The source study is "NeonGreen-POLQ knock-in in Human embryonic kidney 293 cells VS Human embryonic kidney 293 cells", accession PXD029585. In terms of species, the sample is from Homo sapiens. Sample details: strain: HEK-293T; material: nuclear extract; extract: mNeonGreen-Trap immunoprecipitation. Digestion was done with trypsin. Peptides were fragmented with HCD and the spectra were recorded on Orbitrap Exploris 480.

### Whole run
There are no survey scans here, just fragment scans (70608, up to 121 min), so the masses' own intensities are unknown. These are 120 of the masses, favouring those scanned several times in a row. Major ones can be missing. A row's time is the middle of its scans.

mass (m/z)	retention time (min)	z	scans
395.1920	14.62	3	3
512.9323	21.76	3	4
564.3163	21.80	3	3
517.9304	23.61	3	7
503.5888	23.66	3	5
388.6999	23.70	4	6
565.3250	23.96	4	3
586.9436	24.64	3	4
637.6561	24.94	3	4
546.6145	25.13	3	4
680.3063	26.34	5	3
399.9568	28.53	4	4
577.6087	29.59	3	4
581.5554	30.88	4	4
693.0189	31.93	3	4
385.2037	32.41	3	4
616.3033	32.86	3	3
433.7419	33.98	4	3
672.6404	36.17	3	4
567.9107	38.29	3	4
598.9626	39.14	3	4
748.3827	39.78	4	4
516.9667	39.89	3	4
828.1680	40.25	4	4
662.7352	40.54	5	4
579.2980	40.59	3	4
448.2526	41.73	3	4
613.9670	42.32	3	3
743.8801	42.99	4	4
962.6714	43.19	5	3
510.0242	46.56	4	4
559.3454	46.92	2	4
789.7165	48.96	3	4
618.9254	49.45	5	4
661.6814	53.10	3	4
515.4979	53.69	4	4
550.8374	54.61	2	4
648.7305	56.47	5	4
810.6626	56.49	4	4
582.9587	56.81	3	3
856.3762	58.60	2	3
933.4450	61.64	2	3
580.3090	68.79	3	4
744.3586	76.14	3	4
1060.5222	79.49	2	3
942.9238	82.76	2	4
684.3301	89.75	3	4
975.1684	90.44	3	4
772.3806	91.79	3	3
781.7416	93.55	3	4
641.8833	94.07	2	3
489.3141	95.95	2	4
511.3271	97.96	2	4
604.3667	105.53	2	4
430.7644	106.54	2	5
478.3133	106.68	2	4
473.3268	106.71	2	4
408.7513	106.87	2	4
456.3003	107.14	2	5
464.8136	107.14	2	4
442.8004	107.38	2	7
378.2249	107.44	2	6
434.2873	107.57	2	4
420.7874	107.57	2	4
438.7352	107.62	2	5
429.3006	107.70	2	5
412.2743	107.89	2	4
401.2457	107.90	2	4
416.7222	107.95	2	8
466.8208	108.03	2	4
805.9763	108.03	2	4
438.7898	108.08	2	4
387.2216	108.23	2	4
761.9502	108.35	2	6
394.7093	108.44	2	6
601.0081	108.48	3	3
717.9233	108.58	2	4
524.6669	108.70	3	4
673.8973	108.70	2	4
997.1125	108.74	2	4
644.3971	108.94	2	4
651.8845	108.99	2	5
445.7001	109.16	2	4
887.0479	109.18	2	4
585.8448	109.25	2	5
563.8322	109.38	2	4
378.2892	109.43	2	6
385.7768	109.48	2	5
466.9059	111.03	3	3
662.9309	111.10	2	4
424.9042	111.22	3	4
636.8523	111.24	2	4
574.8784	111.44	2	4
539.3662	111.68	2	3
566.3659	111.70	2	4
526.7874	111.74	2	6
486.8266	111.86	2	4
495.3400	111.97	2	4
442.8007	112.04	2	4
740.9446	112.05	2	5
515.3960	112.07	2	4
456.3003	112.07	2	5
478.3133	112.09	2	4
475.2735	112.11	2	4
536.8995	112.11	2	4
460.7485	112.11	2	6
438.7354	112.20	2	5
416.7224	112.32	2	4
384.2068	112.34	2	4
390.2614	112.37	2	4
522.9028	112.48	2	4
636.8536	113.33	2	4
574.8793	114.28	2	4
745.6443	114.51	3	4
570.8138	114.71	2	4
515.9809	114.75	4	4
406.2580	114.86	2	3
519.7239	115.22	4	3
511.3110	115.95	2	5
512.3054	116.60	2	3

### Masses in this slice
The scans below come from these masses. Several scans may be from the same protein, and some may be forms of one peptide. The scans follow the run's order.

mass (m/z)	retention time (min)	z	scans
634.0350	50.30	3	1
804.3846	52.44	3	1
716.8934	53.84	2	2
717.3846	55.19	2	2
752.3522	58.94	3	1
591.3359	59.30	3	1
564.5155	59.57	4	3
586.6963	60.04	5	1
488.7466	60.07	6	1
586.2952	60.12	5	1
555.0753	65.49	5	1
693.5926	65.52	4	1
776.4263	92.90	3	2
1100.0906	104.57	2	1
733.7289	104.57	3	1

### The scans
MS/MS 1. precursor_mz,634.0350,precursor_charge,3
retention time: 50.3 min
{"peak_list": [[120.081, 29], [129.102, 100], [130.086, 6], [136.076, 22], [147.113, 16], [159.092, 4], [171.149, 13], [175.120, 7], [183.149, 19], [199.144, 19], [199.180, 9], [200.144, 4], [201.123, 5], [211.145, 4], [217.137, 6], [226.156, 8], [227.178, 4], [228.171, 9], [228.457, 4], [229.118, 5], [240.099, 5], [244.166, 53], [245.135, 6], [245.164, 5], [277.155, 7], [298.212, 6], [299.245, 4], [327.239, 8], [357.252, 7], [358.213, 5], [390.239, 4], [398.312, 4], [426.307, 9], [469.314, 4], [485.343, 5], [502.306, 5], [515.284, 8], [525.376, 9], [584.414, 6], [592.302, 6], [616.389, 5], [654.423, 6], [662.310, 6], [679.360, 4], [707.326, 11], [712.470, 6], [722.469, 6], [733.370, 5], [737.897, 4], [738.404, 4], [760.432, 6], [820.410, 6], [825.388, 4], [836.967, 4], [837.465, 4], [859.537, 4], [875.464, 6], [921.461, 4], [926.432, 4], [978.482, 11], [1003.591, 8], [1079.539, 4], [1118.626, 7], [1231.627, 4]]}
Potential peptides: {"KVVVVEQN(deam)GSFQVKIPK": "firm"}
From: Zinc finger protein 740 (ZNF740, Q8NDX6)
Fragment ions: 120.081 imm F, 129.102 y1-H2O, 130.086 y1-NH3, 147.113 y1, 211.145 b2-NH3, 226.156 y2-H2O, 228.171 b2, 244.166 y2, 298.212 internal VVV, 299.245 a3, 327.239 b3, 357.252 y3, 398.312 a4, 426.307 b4, 469.314 internal QVKI, 485.343 y4, 502.306 y9++, 525.376 b5, 584.414 y5, 654.423 b6, 679.360 y12-H2O++, 712.470 y6, 737.897 y13++, 738.404 y13++ M+1, 836.967 y15++, 837.465 y15++ M+1, 859.537 y7, 1003.591 y9, 1118.626 y10

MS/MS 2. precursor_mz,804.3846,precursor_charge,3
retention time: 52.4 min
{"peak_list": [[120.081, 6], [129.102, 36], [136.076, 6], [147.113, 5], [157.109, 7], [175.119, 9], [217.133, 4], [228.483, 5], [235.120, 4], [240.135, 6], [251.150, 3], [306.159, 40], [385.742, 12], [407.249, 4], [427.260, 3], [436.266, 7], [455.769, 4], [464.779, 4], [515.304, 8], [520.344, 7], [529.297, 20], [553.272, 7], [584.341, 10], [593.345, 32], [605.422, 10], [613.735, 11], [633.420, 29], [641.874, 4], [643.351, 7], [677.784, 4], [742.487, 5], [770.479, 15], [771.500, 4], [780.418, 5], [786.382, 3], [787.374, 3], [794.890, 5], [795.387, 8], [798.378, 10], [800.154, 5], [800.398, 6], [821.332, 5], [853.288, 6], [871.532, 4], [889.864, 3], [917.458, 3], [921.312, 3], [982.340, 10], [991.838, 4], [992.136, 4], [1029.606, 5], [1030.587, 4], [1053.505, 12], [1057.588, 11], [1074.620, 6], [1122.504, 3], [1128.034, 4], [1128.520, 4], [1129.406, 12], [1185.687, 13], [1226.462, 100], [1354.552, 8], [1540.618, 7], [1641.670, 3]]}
Potential peptides: {"RHILIHTGEKPFECD(-h2o)ICDM(ox)R": "tentative", "RHILIHTGEKPFECDICD(-h2o)M(ox)R": "tentative"}
Too few site-determining ions to place the modification firmly.
From: Zinc finger protein 740 (ZNF740, Q8NDX6)
Fragment ions, taking the likeliest candidate: 120.081 imm F, 157.109 y1-H2O, 175.119 y1, 251.150 internal HI, 385.742 b6++, 407.249 b3, 427.260 b7-H2O++, 436.266 b7++, 455.769 b8-H2O++, 464.779 b8++, 520.344 b4, 529.297 b9++, 584.341 b10-H2O++, 593.345 b10++, 605.422 a5, 613.735 y10++, 633.420 b5, 641.874 b11++, 677.784 y11++, 742.487 a6, 770.479 b6, 798.378 precursor-H2O+++, 821.332 y14++, 853.288 y7, 871.532 b7, 889.864 y15++, 982.340 y8, 1057.588 b9, 1128.034 y19++, 1129.406 y9, 1185.687 b10, 1226.462 y10, 1354.552 y11, 1540.618 y13, 1641.670 y14

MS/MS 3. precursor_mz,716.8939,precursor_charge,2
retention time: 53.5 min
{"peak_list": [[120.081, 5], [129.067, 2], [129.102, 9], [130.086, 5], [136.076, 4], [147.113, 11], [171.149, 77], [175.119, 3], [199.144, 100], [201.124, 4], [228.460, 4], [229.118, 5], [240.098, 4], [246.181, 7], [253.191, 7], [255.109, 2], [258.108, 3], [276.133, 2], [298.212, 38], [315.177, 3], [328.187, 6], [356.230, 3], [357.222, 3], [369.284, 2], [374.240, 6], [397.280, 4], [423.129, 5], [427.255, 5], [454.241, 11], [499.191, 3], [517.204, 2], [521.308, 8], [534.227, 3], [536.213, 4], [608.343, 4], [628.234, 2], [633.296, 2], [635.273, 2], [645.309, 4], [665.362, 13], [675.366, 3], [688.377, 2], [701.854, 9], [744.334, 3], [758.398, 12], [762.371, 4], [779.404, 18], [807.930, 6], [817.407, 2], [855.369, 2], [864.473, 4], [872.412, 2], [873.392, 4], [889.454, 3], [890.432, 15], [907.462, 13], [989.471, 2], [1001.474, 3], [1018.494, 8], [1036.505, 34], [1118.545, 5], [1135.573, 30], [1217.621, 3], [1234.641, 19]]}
Potential peptides: {"VVVVEQNGSFQVK": "firm"}
From: Zinc finger protein 740 (ZNF740, Q8NDX6)
Fragment ions: 120.081 imm F, 129.102 y1-H2O, 130.086 y1-NH3, 147.113 y1, 171.149 a2, 199.144 b2, 201.124 internal VE-CO, 229.118 internal VE, 240.098 internal EQ-H2O, 246.181 y2, 258.108 internal EQ, 276.133 internal FQ, 298.212 b3, 328.187 internal VVE, 356.230 y3-H2O, 369.284 a4, 374.240 y3, 397.280 b4, 427.255 internal VVVE, 521.308 y4, 608.343 y5, 665.362 y6, 762.371 y7-NH3, 779.404 y7, 889.454 y8-H2O, 890.432 y8-NH3, 907.462 y8, 1018.494 y9-H2O, 1036.505 y9, 1118.545 y10-NH3, 1135.573 y10, 1217.621 y11-NH3, 1234.641 y11

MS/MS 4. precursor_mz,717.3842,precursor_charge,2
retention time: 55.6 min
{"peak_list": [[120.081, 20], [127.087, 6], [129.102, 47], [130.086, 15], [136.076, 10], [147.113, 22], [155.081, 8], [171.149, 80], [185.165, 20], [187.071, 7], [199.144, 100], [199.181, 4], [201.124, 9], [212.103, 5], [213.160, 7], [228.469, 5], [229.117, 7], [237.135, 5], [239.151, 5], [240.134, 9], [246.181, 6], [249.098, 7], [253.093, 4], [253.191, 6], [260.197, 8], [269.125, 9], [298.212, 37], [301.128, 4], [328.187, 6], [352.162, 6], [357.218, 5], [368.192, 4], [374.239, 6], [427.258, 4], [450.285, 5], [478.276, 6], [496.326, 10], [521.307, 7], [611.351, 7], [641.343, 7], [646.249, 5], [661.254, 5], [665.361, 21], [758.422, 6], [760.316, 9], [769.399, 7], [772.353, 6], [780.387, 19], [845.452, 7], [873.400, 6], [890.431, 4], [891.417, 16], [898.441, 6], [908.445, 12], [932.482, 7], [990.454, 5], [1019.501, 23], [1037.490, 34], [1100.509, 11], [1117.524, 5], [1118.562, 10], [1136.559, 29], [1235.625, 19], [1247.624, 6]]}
Against scan 3, the neutral mass is about 0.98 Da heavier. Shared peaks include that scan's b2, b3, y1, y2, y3, y4 and y6. Shifted by that mass: scan 3's y7 to 780.387, y8 to 908.445, y9 to 1037.490, y10 to 1136.559, y11 to 1235.625.
Potential peptides: {"VVVVEQN(deam)GSFQVK": "firm"}
From: Zinc finger protein 740 (ZNF740, Q8NDX6)
Fragment ions: 120.081 imm F, 129.102 y1-H2O, 130.086 y1-NH3, 147.113 y1, 171.149 a2, 199.144 b2, 201.124 internal VE-CO, 229.117 internal VE, 246.181 y2, 298.212 b3, 328.187 internal VVE, 374.239 y3, 427.258 internal VVVE, 521.307 y4, 665.361 y6, 780.387 y7, 890.431 y8-H2O, 891.417 y8-NH3, 908.445 y8, 1037.490 y9, 1136.559 y10, 1235.625 y11

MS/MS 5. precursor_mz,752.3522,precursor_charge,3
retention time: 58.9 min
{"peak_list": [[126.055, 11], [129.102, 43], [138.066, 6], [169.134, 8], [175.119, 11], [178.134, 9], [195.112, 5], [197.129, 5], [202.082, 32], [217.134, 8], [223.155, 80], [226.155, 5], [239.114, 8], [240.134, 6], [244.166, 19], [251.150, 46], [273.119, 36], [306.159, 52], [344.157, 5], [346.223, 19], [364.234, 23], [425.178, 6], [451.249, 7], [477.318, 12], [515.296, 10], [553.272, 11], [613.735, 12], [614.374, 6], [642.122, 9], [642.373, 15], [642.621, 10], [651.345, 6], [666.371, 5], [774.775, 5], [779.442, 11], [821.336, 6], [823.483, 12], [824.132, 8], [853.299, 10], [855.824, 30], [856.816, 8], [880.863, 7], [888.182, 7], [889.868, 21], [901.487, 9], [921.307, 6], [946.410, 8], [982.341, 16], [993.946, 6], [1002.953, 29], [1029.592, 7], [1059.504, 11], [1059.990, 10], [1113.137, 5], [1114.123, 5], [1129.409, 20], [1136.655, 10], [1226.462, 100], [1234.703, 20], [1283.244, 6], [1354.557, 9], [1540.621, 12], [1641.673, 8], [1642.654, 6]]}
Potential peptides: {"HILIHTGEKPFECD(-h2o)ICDM(ox)R": "tentative", "HILIHTGEKPFECDICD(-h2o)M(ox)R": "tentative"}
Too few site-determining ions to place the modification firmly.
From: Zinc finger protein 740 (ZNF740, Q8NDX6)
Fragment ions, taking the likeliest candidate: 175.119 y1, 223.155 a2, 226.155 internal KP, 239.114 internal HT, 251.150 b2, 346.223 b3-H2O, 364.234 b3, 425.178 internal HTGE, 451.249 b8++, 477.318 b4, 515.296 b9++, 613.735 y10++, 614.374 b5, 821.336 y14++, 853.299 y7, 880.863 y15-H2O++, 889.868 y15++, 901.487 b8, 946.410 y16++, 982.341 y8, 993.946 y17-H2O++, 1002.953 y17++, 1029.592 b9, 1059.504 y18++, 1129.409 y9, 1226.462 y10, 1354.557 y11, 1540.621 y13, 1641.673 y14

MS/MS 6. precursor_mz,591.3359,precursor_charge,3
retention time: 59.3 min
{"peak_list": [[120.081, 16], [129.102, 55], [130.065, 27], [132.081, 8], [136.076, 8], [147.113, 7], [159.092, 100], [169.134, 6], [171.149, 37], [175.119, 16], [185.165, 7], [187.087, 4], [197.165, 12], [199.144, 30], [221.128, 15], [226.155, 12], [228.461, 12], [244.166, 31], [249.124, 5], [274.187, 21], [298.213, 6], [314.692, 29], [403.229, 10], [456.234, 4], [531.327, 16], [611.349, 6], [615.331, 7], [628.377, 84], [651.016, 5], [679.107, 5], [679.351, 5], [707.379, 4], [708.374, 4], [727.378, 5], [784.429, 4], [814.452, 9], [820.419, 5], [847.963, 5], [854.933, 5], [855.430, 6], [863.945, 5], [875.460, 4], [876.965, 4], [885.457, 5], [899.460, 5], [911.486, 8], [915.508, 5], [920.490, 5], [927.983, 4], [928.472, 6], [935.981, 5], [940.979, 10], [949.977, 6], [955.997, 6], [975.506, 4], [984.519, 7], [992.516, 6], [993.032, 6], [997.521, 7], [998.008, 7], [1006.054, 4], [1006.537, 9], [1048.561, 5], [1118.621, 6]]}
Relative to scan 1, the neutral mass is about 128.10 Da lighter. Shared peaks include scan 1's y1, y2 and y10. Moved by the same mass: scan 1's b3 to 199.144 (b2 here), b4 to 298.213 (b3 here).
Potential peptides: {"VVVVEQN(deam)GSFQVKIPK": "fair"}
From: Zinc finger protein 740 (ZNF740, Q8NDX6), if the peptide is right
Fragment ions: 120.081 imm F, 129.102 y1-H2O, 147.113 y1, 171.149 a2, 199.144 b2, 226.155 y2-H2O, 244.166 y2, 298.213 b3, 615.331 y11-NH3++, 708.374 b13++, 1118.621 y10

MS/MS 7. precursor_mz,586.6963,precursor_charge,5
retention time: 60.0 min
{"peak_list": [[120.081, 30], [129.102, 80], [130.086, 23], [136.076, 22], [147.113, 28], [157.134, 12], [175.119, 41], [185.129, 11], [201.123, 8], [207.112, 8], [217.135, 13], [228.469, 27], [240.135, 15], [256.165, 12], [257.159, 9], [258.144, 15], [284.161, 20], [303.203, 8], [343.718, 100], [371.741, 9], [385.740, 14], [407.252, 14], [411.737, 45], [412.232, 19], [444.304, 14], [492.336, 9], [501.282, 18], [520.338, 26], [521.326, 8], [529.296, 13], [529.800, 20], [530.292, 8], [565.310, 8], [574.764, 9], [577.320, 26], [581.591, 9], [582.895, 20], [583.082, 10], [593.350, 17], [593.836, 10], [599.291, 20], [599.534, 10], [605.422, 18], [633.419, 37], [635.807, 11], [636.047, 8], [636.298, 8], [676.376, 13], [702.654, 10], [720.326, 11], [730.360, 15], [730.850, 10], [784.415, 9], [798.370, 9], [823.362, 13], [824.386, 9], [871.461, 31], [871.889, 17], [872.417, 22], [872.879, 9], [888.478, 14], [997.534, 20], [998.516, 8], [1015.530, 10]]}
Potential peptides: {"RHILIHTGEKPFECDICDMRFIQK": "good"}
From: Zinc finger protein 740 (ZNF740, Q8NDX6)
Fragment ions: 120.081 imm F, 129.102 y1-H2O, 130.086 y1-NH3, 147.113 y1, 257.159 y2-H2O, 258.144 y2-NH3, 385.740 b6++, 407.252 b3, 411.737 y6++, 520.338 b4, 529.296 b9++, 593.350 b10++, 605.422 a5, 633.419 b5, 824.386 y13++

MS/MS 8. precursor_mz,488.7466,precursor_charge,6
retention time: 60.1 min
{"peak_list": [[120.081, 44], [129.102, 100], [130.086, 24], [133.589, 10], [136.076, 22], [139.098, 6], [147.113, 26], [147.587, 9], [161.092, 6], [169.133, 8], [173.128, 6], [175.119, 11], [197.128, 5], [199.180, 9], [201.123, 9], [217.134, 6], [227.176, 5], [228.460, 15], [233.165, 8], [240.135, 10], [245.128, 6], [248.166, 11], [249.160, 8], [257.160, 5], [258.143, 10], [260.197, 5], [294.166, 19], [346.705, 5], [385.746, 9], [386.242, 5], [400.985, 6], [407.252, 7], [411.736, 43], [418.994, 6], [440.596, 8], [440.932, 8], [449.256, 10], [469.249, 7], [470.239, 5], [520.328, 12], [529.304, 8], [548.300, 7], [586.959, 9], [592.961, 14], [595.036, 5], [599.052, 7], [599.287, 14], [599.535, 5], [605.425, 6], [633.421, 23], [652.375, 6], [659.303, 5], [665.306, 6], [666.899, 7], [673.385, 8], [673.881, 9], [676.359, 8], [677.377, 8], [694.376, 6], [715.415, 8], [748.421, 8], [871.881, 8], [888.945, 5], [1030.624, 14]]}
Potential peptides: {"RHILIHTGEKPFECDICD(-h2o)M(ox)RFIQK": "speculative"}
From: Zinc finger protein 740 (ZNF740, Q8NDX6), if the peptide is right
Fragment ions: 120.081 imm F, 129.102 y1-H2O, 130.086 y1-NH3, 147.113 y1, 147.587 b2++, 257.160 y2-H2O, 258.143 y2-NH3, 294.166 b2, 385.746 b6++, 407.252 b3, 520.328 b4, 529.304 b9++, 592.961 b15+++, 605.425 a5, 633.421 b5, 715.415 b12++, 871.881 y14++, 888.945 b15++

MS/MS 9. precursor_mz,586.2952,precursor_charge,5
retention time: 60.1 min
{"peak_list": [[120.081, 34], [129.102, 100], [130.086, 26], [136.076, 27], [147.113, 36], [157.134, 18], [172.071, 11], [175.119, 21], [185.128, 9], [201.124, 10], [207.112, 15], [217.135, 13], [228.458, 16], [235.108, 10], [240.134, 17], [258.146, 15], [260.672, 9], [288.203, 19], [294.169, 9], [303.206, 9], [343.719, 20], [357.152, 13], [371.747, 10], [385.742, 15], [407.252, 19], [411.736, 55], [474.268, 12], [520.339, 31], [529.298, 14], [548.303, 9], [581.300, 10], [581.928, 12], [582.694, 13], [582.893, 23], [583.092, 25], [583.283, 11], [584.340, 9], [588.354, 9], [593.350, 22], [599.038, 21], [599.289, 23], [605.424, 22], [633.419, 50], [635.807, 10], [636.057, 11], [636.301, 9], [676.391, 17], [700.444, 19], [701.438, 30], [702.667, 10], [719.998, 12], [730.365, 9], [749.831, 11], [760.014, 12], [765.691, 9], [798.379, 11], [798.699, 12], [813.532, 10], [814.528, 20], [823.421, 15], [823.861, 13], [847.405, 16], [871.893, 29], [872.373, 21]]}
Potential peptides: {"RHILIHTGEKPFECD(-h2o)ICDM(ox)RFIQK": "speculative", "RHILIHTGEKPFECDICD(-h2o)M(ox)RFIQK": "speculative", "RHILIHTGEKPFE(-h2o)CDICDM(ox)RFIQK": "speculative"}
Too few site-determining ions to place the modification firmly.
From: Zinc finger protein 740 (ZNF740, Q8NDX6), if the peptide is right
Fragment ions, taking the likeliest candidate: 120.081 imm F, 129.102 y1-H2O, 130.086 y1-NH3, 147.113 y1, 258.146 y2-NH3, 260.672 b4++, 294.169 b2, 385.742 b6++, 407.252 b3, 520.339 b4, 529.298 b9++, 582.694 precursor-H2O^5, 582.893 precursor-NH3^5, 583.092 precursor-NH3^5 M+1, 584.340 b10-H2O++, 593.350 b10++, 605.424 a5, 633.419 b5, 719.998 y18+++, 749.831 y12++, 765.691 y19+++, 798.379 b20+++, 847.405 b21+++, 871.893 y14++

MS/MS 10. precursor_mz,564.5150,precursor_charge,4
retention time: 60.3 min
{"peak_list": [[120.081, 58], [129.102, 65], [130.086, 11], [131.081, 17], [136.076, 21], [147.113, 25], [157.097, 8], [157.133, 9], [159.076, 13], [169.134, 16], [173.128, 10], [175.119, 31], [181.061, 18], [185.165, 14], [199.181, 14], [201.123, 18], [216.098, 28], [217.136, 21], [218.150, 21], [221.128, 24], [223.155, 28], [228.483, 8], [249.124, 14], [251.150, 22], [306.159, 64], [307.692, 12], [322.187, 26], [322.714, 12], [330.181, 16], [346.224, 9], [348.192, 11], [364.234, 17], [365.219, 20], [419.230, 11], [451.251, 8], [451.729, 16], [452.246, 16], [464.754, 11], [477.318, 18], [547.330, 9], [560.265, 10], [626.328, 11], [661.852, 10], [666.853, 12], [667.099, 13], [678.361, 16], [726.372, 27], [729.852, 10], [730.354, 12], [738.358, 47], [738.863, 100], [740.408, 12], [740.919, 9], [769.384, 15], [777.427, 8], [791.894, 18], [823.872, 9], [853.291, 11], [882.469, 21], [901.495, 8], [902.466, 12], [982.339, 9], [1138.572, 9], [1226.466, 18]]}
Potential peptides: {"HILIHTGEKPFECD(-h2o)ICDM(ox)R": "tentative", "HILIHTGEKPFECDICD(-h2o)M(ox)R": "tentative"}
Too few site-determining ions to place the modification firmly.
From: Zinc finger protein 740 (ZNF740, Q8NDX6), if the peptide is right
Fragment ions, taking the likeliest candidate: 120.081 imm F, 175.119 y1, 223.155 a2, 251.150 b2, 307.692 b5++, 346.224 b3-H2O, 364.234 b3, 451.251 b8++, 477.318 b4, 560.265 precursor-NH3++++, 853.291 y7, 901.495 b8, 982.339 y8, 1226.466 y10

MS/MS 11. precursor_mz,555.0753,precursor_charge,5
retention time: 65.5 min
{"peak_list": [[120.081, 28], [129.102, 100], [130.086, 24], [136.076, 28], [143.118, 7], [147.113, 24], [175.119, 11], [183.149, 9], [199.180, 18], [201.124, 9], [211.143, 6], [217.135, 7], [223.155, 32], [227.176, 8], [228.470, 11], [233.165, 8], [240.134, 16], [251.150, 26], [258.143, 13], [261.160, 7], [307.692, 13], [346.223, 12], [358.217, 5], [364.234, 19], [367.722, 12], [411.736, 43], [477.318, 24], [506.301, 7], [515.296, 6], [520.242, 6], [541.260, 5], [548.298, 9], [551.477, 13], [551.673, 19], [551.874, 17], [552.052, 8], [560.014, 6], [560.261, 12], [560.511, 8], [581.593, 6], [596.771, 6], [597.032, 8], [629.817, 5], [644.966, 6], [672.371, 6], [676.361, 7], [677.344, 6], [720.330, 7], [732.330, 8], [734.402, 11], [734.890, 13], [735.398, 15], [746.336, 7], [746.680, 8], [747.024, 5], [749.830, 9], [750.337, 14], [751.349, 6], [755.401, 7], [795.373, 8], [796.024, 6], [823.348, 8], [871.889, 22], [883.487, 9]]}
Potential peptides: {"HILIHTGEKPFECDICD(-h2o)M(ox)RFIQK": "speculative", "HILIHTGEKPFECD(-h2o)ICDM(ox)RFIQK": "speculative", "HILIHTGEKPFE(-h2o)CDICDM(ox)RFIQK": "speculative"}
Too few site-determining ions to place the modification firmly.
From: Zinc finger protein 740 (ZNF740, Q8NDX6), if the peptide is right
Fragment ions, taking the likeliest candidate: 120.081 imm F, 129.102 y1-H2O, 130.086 y1-NH3, 147.113 y1, 223.155 a2, 251.150 b2, 258.143 y2-NH3, 307.692 b5++, 358.217 b6++, 364.234 b3, 477.318 b4, 515.296 b9++, 551.477 precursor-H2O^5, 551.673 precursor-NH3^5, 551.874 precursor-NH3^5 M+1, 581.593 y14+++, 749.830 y12++, 750.337 y12++ M+1, 795.373 b20+++, 871.889 y14++, 883.487 b8-H2O

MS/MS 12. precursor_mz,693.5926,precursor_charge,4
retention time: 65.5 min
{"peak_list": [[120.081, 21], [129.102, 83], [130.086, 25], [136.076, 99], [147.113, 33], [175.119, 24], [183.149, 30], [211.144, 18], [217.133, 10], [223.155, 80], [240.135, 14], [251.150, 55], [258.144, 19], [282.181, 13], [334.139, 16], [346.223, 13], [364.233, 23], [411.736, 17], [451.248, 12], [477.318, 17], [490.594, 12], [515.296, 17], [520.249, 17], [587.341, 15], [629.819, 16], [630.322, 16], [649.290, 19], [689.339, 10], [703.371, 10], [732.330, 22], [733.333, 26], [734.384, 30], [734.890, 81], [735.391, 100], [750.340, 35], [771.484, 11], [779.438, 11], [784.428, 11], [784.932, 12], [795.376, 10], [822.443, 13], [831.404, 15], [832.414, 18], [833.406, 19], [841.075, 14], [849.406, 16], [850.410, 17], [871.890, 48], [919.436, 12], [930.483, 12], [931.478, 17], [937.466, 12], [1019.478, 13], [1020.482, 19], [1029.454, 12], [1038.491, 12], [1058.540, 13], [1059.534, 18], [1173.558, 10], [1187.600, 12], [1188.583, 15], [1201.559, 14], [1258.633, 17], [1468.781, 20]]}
Potential peptides: none found

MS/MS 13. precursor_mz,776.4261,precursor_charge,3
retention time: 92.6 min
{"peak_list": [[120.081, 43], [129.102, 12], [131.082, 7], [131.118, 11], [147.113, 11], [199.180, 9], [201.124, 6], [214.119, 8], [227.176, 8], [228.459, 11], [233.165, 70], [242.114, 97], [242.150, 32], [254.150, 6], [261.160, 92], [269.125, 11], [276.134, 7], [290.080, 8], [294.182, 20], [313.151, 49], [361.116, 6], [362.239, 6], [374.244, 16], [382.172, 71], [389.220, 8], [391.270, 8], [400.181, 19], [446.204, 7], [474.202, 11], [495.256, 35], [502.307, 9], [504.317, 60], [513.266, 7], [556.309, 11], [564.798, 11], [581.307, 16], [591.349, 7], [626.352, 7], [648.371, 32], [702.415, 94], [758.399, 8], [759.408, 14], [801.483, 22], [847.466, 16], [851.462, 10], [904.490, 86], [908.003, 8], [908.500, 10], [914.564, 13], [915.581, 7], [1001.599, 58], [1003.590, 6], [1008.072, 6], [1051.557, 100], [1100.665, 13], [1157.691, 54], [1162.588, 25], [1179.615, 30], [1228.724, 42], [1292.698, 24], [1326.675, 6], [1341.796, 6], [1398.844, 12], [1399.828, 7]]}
Potential peptides: {"(ac)-AQASLLACEGLAGVSLVPTAASKK": "firm"}
From: Zinc finger protein 740 (ZNF740, Q8NDX6)
Fragment ions: 129.102 y1-H2O, 147.113 y1, 199.180 internal LL-CO, 201.124 internal SL, 214.119 a2, 227.176 internal LL, 242.114 b2, 242.150 internal GLA, 290.080 internal CEG, 294.182 y6-H2O++, 313.151 b3, 361.116 internal ACEG, 362.239 y3, 382.172 b4-H2O, 400.181 b4, 495.256 b5-H2O, 504.317 y5, 513.266 b5, 556.309 internal PTAASK, 626.352 b6, 702.415 y7, 801.483 y8, 851.462 y18++, 908.003 y19++, 908.500 y19++ M+1, 914.564 y9, 1001.599 y10, 1008.072 y21++, 1100.665 y11, 1157.691 y12, 1228.724 y13, 1326.675 b14, 1341.796 y14, 1398.844 y15

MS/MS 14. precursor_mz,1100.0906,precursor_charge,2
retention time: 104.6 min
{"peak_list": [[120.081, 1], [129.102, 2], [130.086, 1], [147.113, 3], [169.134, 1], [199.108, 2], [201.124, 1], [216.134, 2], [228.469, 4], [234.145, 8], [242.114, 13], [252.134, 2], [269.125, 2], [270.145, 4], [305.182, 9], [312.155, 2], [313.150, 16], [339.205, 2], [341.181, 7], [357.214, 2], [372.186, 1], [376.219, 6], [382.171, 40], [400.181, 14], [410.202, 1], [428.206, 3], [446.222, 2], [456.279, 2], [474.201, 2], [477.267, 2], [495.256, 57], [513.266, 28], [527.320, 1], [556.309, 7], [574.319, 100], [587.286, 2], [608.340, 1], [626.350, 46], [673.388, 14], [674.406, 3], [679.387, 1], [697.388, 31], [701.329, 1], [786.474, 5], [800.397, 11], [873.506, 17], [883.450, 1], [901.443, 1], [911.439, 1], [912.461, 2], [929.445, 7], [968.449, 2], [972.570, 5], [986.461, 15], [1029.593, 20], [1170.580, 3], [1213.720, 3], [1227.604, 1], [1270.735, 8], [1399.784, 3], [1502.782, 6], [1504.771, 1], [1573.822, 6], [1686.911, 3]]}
Against scan 13, the neutral mass is about 128.09 Da lighter. Recurring here: scan 13's b2, b3, b4, b5, b6 and y1. Shifted by that mass: scan 13's y3 to 234.145 (y2 here), y5 to 376.219 (y4 here), y7 to 574.319 (y6 here), y8 to 673.388 (y7 here), y9 to 786.474 (y8 here).
Potential peptides: {"(ac)-AQASLLACEGLAGVSLVPTAASK": "firm"}
From: Zinc finger protein 740 (ZNF740, Q8NDX6)
Fragment ions: 129.102 y1-H2O, 130.086 y1-NH3, 147.113 y1, 199.108 internal PT, 201.124 internal SL, 216.134 y2-H2O, 234.145 y2, 242.114 b2, 252.134 internal PTA-H2O, 270.145 internal PTA, 305.182 y3, 313.150 b3, 341.181 internal PTAA, 357.214 internal GVSL, 372.186 a4, 376.219 y4, 382.171 b4-H2O, 400.181 b4, 477.267 y5, 495.256 b5-H2O, 513.266 b5, 556.309 y6-H2O, 574.319 y6, 608.340 b6-H2O, 626.350 b6, 673.388 y7, 697.388 b7, 786.474 y8, 800.397 b8, 873.506 y9, 901.443 a9, 929.445 b9, 968.449 b10-H2O, 972.570 y10, 986.461 b10, 1029.593 y11, 1170.580 b12, 1213.720 y13, 1227.604 b13, 1270.735 y14, 1399.784 y15, 1502.782 y16, 1573.822 y17, 1686.911 y18

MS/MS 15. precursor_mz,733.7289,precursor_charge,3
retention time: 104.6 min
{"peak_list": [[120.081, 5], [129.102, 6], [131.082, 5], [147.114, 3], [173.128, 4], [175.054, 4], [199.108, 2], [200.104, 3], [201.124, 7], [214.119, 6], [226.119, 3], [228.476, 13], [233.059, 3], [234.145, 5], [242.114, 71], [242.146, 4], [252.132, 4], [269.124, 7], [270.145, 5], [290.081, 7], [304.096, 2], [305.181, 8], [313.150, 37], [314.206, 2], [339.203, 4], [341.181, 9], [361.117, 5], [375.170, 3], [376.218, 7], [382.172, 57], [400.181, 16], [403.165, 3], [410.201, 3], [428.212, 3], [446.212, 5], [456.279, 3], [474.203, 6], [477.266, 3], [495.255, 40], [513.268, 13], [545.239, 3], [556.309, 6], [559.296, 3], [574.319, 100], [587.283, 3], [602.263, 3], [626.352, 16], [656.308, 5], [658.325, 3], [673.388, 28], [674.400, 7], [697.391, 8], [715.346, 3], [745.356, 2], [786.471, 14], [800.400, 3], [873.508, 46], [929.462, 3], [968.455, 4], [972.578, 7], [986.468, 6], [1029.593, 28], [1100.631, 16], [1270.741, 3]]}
The same neutral mass as scan 14, in a different charge state and at about the same time. Recurring here: scan 14's y5, y6, y7, y8, y9, y10, y11 and y14.
Potential peptides: {"(ac)-AQASLLACEGLAGVSLVPTAASK": "firm"}
From: Zinc finger protein 740 (ZNF740, Q8NDX6)
Fragment ions: 129.102 y1-H2O, 147.114 y1, 173.128 internal SL-CO, 175.054 internal AC, 199.108 internal PT, 200.104 internal QA, 201.124 internal SL, 214.119 a2, 233.059 internal CE, 234.145 y2, 242.114 b2, 252.132 internal PTA-H2O, 270.145 internal PTA, 290.081 internal CEG, 304.096 internal ACE, 305.181 y3, 313.150 b3, 314.206 internal SLL, 341.181 internal PTAA, 361.117 internal ACEG, 376.218 y4, 382.172 b4-H2O, 400.181 b4, 403.165 internal CEGL, 428.212 internal PTAAS, 477.266 y5, 495.255 b5-H2O, 513.268 b5, 556.309 y6-H2O, 574.319 y6, 626.352 b6, 673.388 y7, 697.391 b7, 786.471 y8, 800.400 b8, 873.508 y9, 968.455 b10-H2O, 972.578 y10, 986.468 b10, 1029.593 y11, 1100.631 y12, 1270.741 y14

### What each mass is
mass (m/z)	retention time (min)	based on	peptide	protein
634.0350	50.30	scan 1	KVVVVEQN(deam)GSFQVKIPK	ZNF740
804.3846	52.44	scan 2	RHILIHTGEKPFECD(-h2o)ICDM(ox)R (site uncertain)	ZNF740
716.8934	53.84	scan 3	VVVVEQNGSFQVK	ZNF740
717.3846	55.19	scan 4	VVVVEQN(deam)GSFQVK	ZNF740
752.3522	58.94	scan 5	HILIHTGEKPFECD(-h2o)ICDM(ox)R (site uncertain)	ZNF740
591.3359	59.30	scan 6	VVVVEQN(deam)GSFQVKIPK (uncertain)	ZNF740, if the peptide is right
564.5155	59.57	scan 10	HILIHTGEKPFECD(-h2o)ICDM(ox)R (only a guess)	ZNF740, if the peptide is right
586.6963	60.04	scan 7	RHILIHTGEKPFECDICDMRFIQK	ZNF740
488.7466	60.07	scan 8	RHILIHTGEKPFECDICD(-h2o)M(ox)RFIQK (only a guess)	ZNF740, if the peptide is right
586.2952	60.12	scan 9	RHILIHTGEKPFECD(-h2o)ICDM(ox)RFIQK (only a guess)	ZNF740, if the peptide is right
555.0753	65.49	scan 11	HILIHTGEKPFECDICD(-h2o)M(ox)RFIQK (only a guess)	ZNF740, if the peptide is right
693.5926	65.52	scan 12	unassigned	-
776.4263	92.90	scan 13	(ac)-AQASLLACEGLAGVSLVPTAASKK	ZNF740
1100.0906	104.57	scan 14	(ac)-AQASLLACEGLAGVSLVPTAASK	ZNF740
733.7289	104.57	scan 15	(ac)-AQASLLACEGLAGVSLVPTAASK	ZNF740

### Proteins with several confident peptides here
- Scans 1, 2, 3, 4, 5, 7, 13, 14 and 15: 7 peptides of Zinc finger protein 740 (ZNF740, Q8NDX6). These scans cover residues 2-25, 83-99 and 118-141 of its 193 residues. Scans 6, 8, 9, 10 and 11 may belong here too.